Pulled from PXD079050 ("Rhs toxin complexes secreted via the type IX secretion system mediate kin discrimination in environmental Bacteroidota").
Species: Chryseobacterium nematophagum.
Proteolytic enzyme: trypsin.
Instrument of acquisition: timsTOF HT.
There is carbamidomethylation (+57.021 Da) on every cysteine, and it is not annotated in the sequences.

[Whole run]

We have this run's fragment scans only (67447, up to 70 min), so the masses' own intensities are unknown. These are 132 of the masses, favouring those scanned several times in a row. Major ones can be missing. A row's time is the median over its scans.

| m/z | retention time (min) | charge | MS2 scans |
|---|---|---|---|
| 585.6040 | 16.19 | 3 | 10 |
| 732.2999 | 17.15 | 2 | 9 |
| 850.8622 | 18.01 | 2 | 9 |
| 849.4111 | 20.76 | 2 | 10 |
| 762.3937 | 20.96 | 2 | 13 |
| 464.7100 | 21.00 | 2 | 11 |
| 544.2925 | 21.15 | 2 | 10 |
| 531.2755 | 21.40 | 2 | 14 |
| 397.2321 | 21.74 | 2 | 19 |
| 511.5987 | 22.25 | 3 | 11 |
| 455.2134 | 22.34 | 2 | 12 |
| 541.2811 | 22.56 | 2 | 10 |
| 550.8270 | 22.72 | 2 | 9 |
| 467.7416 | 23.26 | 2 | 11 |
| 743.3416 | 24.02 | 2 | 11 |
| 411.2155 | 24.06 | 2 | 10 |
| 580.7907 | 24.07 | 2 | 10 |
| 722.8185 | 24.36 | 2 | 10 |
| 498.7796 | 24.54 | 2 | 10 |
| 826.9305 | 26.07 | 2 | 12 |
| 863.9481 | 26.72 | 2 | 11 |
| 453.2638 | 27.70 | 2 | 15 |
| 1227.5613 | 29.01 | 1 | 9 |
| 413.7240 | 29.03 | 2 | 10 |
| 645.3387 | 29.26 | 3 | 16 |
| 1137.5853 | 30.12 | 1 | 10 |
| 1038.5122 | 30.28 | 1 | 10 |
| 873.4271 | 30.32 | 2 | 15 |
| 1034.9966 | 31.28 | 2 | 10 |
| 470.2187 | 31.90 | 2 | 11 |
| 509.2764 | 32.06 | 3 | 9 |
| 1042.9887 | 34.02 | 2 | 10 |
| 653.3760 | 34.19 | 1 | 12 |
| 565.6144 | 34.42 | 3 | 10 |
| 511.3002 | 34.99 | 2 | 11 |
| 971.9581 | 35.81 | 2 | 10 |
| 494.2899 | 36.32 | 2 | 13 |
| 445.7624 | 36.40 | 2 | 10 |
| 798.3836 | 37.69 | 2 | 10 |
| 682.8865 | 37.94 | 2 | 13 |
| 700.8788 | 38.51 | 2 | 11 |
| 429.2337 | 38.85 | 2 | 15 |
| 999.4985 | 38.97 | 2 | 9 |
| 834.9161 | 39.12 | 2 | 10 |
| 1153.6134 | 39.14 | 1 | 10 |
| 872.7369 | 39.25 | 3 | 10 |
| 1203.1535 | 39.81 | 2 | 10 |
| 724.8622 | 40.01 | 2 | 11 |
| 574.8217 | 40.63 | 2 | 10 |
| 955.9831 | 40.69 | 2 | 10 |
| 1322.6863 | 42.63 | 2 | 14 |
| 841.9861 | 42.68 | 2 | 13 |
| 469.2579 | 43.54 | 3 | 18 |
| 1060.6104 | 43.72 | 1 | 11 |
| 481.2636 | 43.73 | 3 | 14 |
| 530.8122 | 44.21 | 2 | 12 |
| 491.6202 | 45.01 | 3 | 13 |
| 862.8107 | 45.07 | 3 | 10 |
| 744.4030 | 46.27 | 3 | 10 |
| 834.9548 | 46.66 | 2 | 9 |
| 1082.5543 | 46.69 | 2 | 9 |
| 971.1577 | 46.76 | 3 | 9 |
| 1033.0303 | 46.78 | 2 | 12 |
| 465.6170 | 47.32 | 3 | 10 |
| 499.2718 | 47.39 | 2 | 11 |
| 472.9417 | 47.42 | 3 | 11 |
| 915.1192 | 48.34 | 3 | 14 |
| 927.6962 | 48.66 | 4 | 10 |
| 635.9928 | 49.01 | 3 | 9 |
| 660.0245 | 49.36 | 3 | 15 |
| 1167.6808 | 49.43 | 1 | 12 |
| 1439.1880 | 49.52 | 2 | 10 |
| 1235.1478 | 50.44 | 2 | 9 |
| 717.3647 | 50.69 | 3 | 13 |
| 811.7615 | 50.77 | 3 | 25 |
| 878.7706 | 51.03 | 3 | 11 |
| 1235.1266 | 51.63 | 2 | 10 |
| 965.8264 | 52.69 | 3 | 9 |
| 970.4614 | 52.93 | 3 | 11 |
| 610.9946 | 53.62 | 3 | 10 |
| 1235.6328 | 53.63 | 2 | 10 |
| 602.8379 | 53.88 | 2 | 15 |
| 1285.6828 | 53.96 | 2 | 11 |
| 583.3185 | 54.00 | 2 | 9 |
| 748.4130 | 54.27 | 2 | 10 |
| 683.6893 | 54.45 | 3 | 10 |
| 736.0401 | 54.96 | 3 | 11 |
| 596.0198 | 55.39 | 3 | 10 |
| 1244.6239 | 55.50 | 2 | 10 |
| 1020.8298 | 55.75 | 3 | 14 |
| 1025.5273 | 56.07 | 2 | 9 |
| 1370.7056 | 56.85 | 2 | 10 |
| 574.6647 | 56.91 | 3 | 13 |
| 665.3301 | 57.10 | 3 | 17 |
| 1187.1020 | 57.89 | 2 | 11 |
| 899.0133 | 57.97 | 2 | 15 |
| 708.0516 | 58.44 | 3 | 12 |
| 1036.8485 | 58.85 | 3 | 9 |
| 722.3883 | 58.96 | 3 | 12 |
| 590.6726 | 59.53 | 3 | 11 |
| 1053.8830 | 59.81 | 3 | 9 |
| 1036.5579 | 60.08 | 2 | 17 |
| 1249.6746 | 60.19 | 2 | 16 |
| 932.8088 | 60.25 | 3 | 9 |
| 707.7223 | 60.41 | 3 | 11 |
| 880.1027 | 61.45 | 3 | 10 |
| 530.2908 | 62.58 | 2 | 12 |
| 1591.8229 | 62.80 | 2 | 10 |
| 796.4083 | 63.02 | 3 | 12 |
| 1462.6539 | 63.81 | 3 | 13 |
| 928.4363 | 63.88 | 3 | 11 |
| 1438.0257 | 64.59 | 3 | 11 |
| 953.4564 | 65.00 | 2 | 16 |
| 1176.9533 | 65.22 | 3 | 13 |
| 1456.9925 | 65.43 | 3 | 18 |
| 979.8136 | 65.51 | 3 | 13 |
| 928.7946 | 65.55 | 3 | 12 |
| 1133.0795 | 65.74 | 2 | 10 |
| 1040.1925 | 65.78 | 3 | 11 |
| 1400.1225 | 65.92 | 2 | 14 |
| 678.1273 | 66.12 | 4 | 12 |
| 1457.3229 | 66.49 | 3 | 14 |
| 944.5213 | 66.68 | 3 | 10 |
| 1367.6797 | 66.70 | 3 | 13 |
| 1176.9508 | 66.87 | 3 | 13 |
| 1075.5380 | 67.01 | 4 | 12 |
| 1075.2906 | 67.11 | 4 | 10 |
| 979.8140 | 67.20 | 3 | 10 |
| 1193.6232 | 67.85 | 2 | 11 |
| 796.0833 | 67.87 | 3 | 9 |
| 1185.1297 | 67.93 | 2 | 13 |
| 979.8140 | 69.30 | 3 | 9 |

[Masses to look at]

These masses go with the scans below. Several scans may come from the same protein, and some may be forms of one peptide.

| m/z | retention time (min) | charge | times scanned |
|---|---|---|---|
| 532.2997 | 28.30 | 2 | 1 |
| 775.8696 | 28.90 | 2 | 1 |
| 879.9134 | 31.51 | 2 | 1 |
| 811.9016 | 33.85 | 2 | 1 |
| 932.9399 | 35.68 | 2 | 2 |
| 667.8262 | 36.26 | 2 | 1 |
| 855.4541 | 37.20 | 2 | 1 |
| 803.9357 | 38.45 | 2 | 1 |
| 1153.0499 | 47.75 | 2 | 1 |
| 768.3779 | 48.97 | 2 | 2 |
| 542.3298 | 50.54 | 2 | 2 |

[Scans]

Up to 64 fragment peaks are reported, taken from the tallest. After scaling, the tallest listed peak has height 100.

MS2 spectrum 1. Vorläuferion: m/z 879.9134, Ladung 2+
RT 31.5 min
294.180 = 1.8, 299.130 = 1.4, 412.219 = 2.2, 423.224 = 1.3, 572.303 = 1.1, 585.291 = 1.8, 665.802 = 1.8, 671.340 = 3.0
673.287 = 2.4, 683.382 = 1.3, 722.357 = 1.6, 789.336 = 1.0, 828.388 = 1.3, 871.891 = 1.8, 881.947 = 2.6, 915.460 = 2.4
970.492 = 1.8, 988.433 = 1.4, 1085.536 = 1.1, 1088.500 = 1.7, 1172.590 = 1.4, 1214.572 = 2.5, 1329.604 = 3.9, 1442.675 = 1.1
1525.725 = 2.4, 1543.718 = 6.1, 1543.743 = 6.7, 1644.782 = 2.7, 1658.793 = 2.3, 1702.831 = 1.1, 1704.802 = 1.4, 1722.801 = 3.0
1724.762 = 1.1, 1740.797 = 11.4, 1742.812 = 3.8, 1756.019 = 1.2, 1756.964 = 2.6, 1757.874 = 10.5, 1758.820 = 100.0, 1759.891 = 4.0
Annotation: 294.180 y2 +FK, 423.224 y3 +E, 671.340 y5 +TF, 970.492 y8 +GNK, 1085.536 y9 +D, 1214.572 y10 +E, 1329.604 y11 +D, 1442.675 y12 +I, 1543.718 y13 +T, 1644.782 y14 +T, 789.336 b7, 1088.500 b10 +GNK, 1525.725 y13-H2O, 299.130 b3-H2O, 412.219 b4-H2O, 1758.820 parent
ID: NTTIDEDGNKTFEFK (confidence 0.99)
Protein: a variant or close relative of RHS repeat-associated core domain-containing protein (D1632_15395, A0A3M7L9P9)

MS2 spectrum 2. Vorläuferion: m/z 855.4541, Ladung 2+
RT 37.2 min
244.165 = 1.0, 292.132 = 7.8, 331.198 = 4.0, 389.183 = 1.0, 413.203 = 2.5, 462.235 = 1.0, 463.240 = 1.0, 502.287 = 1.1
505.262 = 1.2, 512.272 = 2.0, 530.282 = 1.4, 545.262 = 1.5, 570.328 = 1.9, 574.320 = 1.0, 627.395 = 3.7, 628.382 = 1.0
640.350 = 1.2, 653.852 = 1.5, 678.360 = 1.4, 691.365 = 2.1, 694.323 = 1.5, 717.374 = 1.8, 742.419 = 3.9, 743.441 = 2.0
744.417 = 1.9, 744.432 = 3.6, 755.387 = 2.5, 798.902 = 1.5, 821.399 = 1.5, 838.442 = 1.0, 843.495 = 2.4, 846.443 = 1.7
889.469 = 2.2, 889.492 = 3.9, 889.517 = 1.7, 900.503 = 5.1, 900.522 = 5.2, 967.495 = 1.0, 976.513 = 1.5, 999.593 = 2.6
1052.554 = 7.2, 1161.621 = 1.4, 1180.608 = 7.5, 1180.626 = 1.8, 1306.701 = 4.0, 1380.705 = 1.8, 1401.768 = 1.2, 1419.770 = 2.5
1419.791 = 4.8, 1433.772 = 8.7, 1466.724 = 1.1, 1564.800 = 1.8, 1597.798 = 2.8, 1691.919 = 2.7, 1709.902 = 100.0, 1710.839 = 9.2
Annotation: 244.165 y2 +PK, 627.395 y6, 742.419 y7 +D, 889.492 y8 +F, 1052.554 y9 +Y, 1180.608 y10 +Q, 755.387 y13(2+) +ETV, 798.902 y14(2+) +S, 530.282 b5, 821.399 b7 +QY, 1466.724 b13, 413.203 b4-H2O, 512.272 b5-H2O, 502.287 a5, 846.443 parent-H2O(2+)
ID: ISETVQYFDGLGRPK (confidence 0.99)
Protein: a variant or close relative of RHS repeat-associated core domain-containing protein (D1632_15395, A0A3M7L9P9)
Probably mixed in: YQLGSYVGVGIKDPSK, charge 2, m/z 855.96; its peaks: 331.198 y3, 462.235 b4, 574.320 y5, 843.495 y8, 1306.701 y13, 1380.705 b13, 1564.800 b15

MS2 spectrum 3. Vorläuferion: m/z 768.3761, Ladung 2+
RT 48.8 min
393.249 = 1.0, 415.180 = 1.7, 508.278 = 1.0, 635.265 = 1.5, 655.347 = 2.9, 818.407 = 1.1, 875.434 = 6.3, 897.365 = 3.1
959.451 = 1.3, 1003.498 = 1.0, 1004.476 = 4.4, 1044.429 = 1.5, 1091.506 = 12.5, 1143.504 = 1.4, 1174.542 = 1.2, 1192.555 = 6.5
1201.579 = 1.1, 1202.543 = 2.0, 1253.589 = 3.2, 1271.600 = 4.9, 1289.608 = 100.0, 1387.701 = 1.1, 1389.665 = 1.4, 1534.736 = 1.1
Annotation: 393.249 y3 +FVK, 508.278 y4 +D, 655.347 y5 +F, 818.407 y6 +Y, 875.434 y7 +G, 1004.476 y8 +E, 1091.506 y9 +S, 1192.555 y10 +T, 1289.608 y11 +P, 1143.504 b10, 1174.542 y10-H2O, 1271.600 y11-H2O, 415.180 PTSE internal, 635.265 PTSEGY internal
ID: FVPTSEGYFDFVK (confidence 0.99)
Protein: a variant or close relative of RHS repeat-associated core domain-containing protein (D1632_15395, A0A3M7L9P9)

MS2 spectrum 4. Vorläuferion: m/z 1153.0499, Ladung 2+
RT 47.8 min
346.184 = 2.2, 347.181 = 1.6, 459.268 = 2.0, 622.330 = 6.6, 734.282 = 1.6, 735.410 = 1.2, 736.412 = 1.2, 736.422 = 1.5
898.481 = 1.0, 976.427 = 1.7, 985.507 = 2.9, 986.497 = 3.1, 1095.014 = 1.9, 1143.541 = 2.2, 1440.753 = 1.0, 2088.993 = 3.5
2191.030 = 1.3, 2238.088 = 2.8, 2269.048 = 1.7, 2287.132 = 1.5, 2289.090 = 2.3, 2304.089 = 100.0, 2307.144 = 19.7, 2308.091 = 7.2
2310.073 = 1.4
Annotation: 346.184 y3 +GNR, 459.268 y4 +L, 622.330 y5 +Y, 2191.030 y19
ID: NTN(deam)GLTM(ox)QIDNLSYTYLGNR (confidence 0.30); alternatively NTNGLTM(ox)QIDNLSYTYLGNR picked at isotope +1 (confidence 0.20); alternatively NTNGLTM(ox)QIDN(deam)LSYTYLGNR (confidence 0.05)
Protein: a variant or close relative of RHS repeat-associated core domain-containing protein (D1632_15395, A0A3M7L9P9), if the peptide is right

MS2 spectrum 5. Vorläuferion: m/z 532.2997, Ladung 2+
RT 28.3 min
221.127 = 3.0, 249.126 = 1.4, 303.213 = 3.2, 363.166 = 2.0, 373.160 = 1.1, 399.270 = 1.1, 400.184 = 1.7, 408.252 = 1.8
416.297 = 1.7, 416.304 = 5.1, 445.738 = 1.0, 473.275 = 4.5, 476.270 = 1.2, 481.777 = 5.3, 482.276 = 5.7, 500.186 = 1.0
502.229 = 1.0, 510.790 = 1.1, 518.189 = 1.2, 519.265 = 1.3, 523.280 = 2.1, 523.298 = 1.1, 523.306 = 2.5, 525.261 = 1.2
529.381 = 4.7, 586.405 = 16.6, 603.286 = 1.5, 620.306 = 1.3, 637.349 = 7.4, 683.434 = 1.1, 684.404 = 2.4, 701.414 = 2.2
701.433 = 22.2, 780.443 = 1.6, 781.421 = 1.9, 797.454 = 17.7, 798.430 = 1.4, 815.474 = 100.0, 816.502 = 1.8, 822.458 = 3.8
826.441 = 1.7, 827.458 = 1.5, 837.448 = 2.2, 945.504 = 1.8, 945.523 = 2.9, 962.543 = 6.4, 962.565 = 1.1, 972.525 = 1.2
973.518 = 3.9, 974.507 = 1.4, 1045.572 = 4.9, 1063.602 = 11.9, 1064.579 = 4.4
Annotation: 303.213 y2 +KR, 416.297 y3 +L, 529.381 y4 +I, 586.405 y5 +G, 701.433 y6 +D, 815.474 y7 +N, 962.543 y8 +F, 481.777 y8(2+), 249.126 b2 +TF, 363.166 b3 +N, 399.270 y3-NH3, 684.404 y6-NH3, 797.454 y7-H2O, 945.523 y8-NH3, 518.189 b5-NH3, 221.127 a2, 523.298 parent-H2O(2+), 400.184 NDGI internal, 482.276 y8(2+) isotope
ID: TFNDGILKR (confidence 0.99)
Protein: a variant or close relative of RHS repeat-associated core domain-containing protein (D1632_15395, A0A3M7L9P9)

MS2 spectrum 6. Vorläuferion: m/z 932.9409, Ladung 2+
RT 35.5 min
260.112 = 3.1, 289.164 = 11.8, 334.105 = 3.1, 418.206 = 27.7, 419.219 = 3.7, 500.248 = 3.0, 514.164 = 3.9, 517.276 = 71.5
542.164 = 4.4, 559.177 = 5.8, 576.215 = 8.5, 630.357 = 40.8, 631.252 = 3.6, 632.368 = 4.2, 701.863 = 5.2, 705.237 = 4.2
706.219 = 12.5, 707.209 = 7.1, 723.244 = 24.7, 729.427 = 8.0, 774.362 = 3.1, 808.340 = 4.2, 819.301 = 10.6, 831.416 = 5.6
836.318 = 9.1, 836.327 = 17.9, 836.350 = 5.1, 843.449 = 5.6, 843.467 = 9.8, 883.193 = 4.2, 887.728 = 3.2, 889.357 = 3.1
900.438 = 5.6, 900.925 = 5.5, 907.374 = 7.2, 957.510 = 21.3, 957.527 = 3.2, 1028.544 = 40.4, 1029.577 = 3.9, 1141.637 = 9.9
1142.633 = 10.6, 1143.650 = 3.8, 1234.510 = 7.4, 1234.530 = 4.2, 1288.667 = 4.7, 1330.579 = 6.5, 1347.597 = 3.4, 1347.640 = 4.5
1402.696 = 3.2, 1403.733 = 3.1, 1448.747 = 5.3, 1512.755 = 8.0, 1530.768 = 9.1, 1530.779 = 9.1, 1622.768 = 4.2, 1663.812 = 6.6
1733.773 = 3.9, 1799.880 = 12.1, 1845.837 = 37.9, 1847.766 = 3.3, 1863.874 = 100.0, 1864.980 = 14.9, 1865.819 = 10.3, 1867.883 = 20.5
Annotation: 289.164 y2 +NR, 418.206 y3 +E, 517.276 y4 +V, 630.357 y5 +I, 729.427 y6 +V, 843.467 y7 +N, 957.510 y8 +N, 1028.544 y9 +A, 1141.637 y10 +I, 1288.667 y11 +M(ox), 1402.696 y12 +N, 701.863 y12(2+), 1530.768 y13 +Q, 831.416 y14(2+) +M, 334.105 b3 +SDM, 576.215 b5 +QN, 723.244 b6 +M(ox), 836.327 b7 +I, 907.374 b8 +A, 1234.510 b11 +NNV, 1347.597 b12 +I, 500.248 y4-NH3, 1512.755 y13-H2O, 559.177 b5-NH3, 705.237 b6-H2O, 706.219 b6-NH3, 819.301 b7-NH3, 889.357 b8-H2O, 1330.579 b12-NH3, 900.438 parent-CH4SO(2+), 1863.874 parent, 1142.633 y10 isotope
ID: SDMQNM(ox)IANNVIVENR picked at isotope +1 (confidence 0.90)
Protein: RHS repeat-associated core domain-containing protein (D1632_15395, A0A3M7L9P9)

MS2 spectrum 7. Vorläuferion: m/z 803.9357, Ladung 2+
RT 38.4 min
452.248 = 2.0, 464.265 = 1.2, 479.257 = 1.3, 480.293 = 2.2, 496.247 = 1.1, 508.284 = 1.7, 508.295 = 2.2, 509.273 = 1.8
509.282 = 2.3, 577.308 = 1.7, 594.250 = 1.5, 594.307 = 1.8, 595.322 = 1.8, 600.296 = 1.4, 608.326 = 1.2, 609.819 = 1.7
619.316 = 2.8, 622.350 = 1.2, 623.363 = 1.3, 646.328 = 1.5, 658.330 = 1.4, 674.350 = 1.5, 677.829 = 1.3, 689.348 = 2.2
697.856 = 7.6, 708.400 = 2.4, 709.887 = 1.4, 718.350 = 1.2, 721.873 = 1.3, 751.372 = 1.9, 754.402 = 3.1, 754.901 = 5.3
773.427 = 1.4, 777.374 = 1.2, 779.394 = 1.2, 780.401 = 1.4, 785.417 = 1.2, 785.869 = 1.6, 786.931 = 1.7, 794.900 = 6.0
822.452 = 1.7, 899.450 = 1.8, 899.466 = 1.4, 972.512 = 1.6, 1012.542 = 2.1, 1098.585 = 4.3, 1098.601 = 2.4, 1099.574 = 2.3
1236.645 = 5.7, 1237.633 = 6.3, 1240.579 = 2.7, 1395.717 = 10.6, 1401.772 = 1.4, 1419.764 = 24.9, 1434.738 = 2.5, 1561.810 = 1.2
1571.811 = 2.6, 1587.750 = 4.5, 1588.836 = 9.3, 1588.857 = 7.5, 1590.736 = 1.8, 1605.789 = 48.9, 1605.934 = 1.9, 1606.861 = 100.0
Annotation: 452.248 y4, 509.273 y5 +G, 622.350 y6 +L, 785.417 y7 +Y, 899.466 y8 +N, 1012.542 y9 +I, 1099.574 y10 +S, 1236.645 y11 +H, 697.856 y13(2+) +GT, 754.402 y14(2+) +I, 508.284 b5, 595.322 b6 +S, 708.400 b7 +I, 822.452 b8 +N, 1098.601 b10 +YL, 609.819 y11-H2O(2+), 689.348 y13-NH3(2+), 577.308 b6-H2O, 721.873 b14-H2O(2+), 480.293 a5, 1606.861 parent, 754.901 y14(2+) isotope
ID: VIGTHSINYLGGFTK (confidence 0.90)
Protein: a variant or close relative of RHS repeat-associated core domain-containing protein (D1632_15395, A0A3M7L9P9)

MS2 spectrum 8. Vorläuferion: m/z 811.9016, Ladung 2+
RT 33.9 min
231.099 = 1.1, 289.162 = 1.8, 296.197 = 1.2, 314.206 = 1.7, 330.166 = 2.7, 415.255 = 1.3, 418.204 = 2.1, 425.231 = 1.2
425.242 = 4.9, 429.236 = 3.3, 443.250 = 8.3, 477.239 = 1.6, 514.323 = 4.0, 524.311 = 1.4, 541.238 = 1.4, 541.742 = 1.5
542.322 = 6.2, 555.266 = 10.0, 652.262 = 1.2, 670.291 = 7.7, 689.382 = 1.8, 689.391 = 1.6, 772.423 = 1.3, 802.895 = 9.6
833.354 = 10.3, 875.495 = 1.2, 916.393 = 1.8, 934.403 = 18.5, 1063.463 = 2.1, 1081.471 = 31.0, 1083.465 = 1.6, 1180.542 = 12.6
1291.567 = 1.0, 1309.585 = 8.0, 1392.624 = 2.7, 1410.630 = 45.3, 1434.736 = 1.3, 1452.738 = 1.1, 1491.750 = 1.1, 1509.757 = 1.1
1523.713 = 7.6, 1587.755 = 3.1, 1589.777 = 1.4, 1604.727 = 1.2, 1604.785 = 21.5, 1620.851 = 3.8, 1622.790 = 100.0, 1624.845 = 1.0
Annotation: 289.162 y2 +NR, 418.204 y3 +E, 555.266 y4 +H, 670.291 y5 +D, 833.354 y6 +Y, 934.403 y7 +T, 1081.471 y8 +F, 541.238 y8(2+), 1180.542 y9 +V, 1309.585 y10 +E, 1410.630 y11 +T, 1523.713 y12 +I, 314.206 b3 +VIT, 443.250 b4 +E, 542.322 b5 +V, 689.391 b6 +F, 916.393 y7-H2O, 1063.463 y8-H2O, 1291.567 y10-H2O, 1392.624 y11-H2O, 296.197 b3-H2O, 425.242 b4-H2O, 524.311 b5-H2O, 772.423 b7-H2O, 415.255 a4, 514.323 a5, 802.895 parent-H2O(2+), 1622.790 parent, 231.099 TE internal, 330.166 TEV internal, 541.742 y8(2+) isotope
ID: VITEVFTYDHENR (confidence 0.99)
Protein: a variant or close relative of RHS repeat-associated core domain-containing protein (D1632_15395, A0A3M7L9P9)

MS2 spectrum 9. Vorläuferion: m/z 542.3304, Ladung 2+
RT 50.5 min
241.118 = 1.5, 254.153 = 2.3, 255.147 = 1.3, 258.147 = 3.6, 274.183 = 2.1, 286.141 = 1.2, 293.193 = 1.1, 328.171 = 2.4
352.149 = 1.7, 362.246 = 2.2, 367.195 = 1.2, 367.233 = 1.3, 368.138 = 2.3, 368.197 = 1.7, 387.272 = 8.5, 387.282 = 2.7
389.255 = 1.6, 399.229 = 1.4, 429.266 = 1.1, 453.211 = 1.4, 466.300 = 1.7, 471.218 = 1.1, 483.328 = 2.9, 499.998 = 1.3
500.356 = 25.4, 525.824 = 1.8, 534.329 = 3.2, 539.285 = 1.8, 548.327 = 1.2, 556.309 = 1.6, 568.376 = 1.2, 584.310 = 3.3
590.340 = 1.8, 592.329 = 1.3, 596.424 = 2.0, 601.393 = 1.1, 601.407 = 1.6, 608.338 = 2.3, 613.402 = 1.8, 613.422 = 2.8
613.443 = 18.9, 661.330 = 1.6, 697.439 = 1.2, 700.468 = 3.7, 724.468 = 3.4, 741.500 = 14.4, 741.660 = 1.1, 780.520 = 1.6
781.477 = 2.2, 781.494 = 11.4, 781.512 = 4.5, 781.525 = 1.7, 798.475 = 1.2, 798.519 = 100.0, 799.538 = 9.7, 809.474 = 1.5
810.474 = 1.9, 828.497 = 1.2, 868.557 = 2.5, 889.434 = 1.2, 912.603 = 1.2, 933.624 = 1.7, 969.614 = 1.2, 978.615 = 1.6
Annotation: 274.183 y2 +VR, 387.272 y3 +L, 500.356 y4 +L, 912.603 y8, 969.614 y9 +G, 584.310 b6, 810.474 b8 +LL, 483.328 y4-NH3
ID: NGKGQVLLVR (confidence 0.90)
Protein: a variant or close relative of RHS repeat-associated core domain-containing protein (D1632_15395, A0A3M7L9P9)

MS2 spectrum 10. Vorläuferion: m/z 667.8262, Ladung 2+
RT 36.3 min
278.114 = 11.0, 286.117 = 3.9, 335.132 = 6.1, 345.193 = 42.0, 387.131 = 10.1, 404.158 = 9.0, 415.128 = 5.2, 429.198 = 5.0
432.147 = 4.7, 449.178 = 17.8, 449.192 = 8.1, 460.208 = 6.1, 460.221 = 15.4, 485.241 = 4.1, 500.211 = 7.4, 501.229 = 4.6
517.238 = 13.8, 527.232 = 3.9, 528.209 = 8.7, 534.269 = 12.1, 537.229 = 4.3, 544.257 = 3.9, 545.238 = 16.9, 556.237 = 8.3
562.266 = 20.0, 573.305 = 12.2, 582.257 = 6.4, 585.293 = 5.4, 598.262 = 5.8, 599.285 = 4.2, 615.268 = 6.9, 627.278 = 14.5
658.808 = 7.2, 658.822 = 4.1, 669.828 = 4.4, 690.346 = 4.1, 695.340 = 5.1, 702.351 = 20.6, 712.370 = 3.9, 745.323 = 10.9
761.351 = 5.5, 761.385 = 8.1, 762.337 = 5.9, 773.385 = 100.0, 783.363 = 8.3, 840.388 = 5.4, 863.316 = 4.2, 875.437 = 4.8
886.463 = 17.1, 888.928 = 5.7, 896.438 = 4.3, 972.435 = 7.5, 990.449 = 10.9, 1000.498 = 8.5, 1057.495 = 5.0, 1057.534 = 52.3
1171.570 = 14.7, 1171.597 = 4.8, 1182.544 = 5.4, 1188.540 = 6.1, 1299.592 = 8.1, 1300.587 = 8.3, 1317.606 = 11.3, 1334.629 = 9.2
Annotation: 690.346 y5, 773.385 y6 +T(-h2o), 886.463 y7 +I, 1000.498 y8 +N, 1057.534 y9 +G, 1171.570 y10 +N, 278.114 b2 +YN, 335.132 b3 +G, 449.178 b4 +N, 562.266 b5 +I, 1188.540 b10, 432.147 b4-NH3, 544.257 b5-H2O, 545.238 b5-NH3, 627.278 b6-H2O, 534.269 a5, 658.822 parent-H2O(2+), 286.117 NGN internal
ID: YNGNIT(-h2o)EIDWK (confidence 0.85)
Protein: a variant or close relative of RHS repeat-associated core domain-containing protein (D1632_15395, A0A3M7L9P9)

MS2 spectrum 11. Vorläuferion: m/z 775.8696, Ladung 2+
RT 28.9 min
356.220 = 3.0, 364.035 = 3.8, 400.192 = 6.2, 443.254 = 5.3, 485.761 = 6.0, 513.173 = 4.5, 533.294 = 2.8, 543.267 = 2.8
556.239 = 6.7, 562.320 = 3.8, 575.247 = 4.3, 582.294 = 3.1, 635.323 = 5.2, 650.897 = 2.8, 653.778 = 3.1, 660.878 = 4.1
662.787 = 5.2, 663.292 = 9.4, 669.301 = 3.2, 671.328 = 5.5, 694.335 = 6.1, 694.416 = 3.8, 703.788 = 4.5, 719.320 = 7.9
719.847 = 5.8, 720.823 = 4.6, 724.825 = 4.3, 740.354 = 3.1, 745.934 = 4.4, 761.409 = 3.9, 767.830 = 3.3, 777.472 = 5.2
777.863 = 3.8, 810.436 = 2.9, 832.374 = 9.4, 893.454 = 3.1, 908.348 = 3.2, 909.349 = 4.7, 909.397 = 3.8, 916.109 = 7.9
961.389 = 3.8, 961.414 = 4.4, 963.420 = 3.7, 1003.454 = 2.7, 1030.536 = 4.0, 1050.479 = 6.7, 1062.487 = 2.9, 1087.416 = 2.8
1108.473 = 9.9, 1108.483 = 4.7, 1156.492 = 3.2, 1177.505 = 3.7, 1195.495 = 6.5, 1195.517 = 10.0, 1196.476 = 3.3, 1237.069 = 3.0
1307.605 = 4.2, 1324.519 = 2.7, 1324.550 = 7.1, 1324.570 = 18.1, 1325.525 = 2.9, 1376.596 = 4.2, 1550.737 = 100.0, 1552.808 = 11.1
Annotation: 669.301 y5, 832.374 y6 +Y, 961.414 y7 +E, 1108.483 y8 +F, 1195.517 y9 +S, 1324.550 y10 +E, 662.787 y10(2+), 719.320 y11(2+) +I, 356.220 b3 +IIE, 443.254 b4 +S, 1376.596 b11, 400.192 y3-NH3, 1177.505 y9-H2O, 653.778 y10-H2O(2+)
ID: IIESFEYDHQNR (confidence 0.99)
Protein: a variant or close relative of RHS repeat-associated core domain-containing protein (D1632_15395, A0A3M7L9P9)

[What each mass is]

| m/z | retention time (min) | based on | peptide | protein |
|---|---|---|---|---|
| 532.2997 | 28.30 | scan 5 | TFNDGILKR | a variant or close relative of RHS repeat-associated core domain-containing protein (A0A3M7L9P9) |
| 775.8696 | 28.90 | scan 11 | IIESFEYDHQNR | a variant or close relative of RHS repeat-associated core domain-containing protein (A0A3M7L9P9) |
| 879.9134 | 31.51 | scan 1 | NTTIDEDGNKTFEFK | a variant or close relative of RHS repeat-associated core domain-containing protein (A0A3M7L9P9) |
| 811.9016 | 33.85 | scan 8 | VITEVFTYDHENR | a variant or close relative of RHS repeat-associated core domain-containing protein (A0A3M7L9P9) |
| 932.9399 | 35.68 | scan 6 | SDMQNM(ox)IANNVIVENR picked at isotope +1 | RHS repeat-associated core domain-containing protein (A0A3M7L9P9) |
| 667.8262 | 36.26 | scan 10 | YNGNIT(-h2o)EIDWK | a variant or close relative of RHS repeat-associated core domain-containing protein (A0A3M7L9P9) |
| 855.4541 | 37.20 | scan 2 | ISETVQYFDGLGRPK | a variant or close relative of RHS repeat-associated core domain-containing protein (A0A3M7L9P9) |
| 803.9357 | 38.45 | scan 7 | VIGTHSINYLGGFTK | a variant or close relative of RHS repeat-associated core domain-containing protein (A0A3M7L9P9) |
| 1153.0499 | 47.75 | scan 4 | NTN(deam)GLTM(ox)QIDNLSYTYLGNR (only a guess) | a variant or close relative of RHS repeat-associated core domain-containing protein (A0A3M7L9P9), if the peptide is right |
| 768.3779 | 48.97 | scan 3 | FVPTSEGYFDFVK | a variant or close relative of RHS repeat-associated core domain-containing protein (A0A3M7L9P9) |
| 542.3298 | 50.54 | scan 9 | NGKGQVLLVR | a variant or close relative of RHS repeat-associated core domain-containing protein (A0A3M7L9P9) |

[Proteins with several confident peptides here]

- Scans 1, 2, 3, 5, 6, 7, 8, 9, 10 and 11: 10 peptides of RHS repeat-associated core domain-containing protein (D1632_15395, A0A3M7L9P9) or of its close relatives. Scan 4 may belong here too.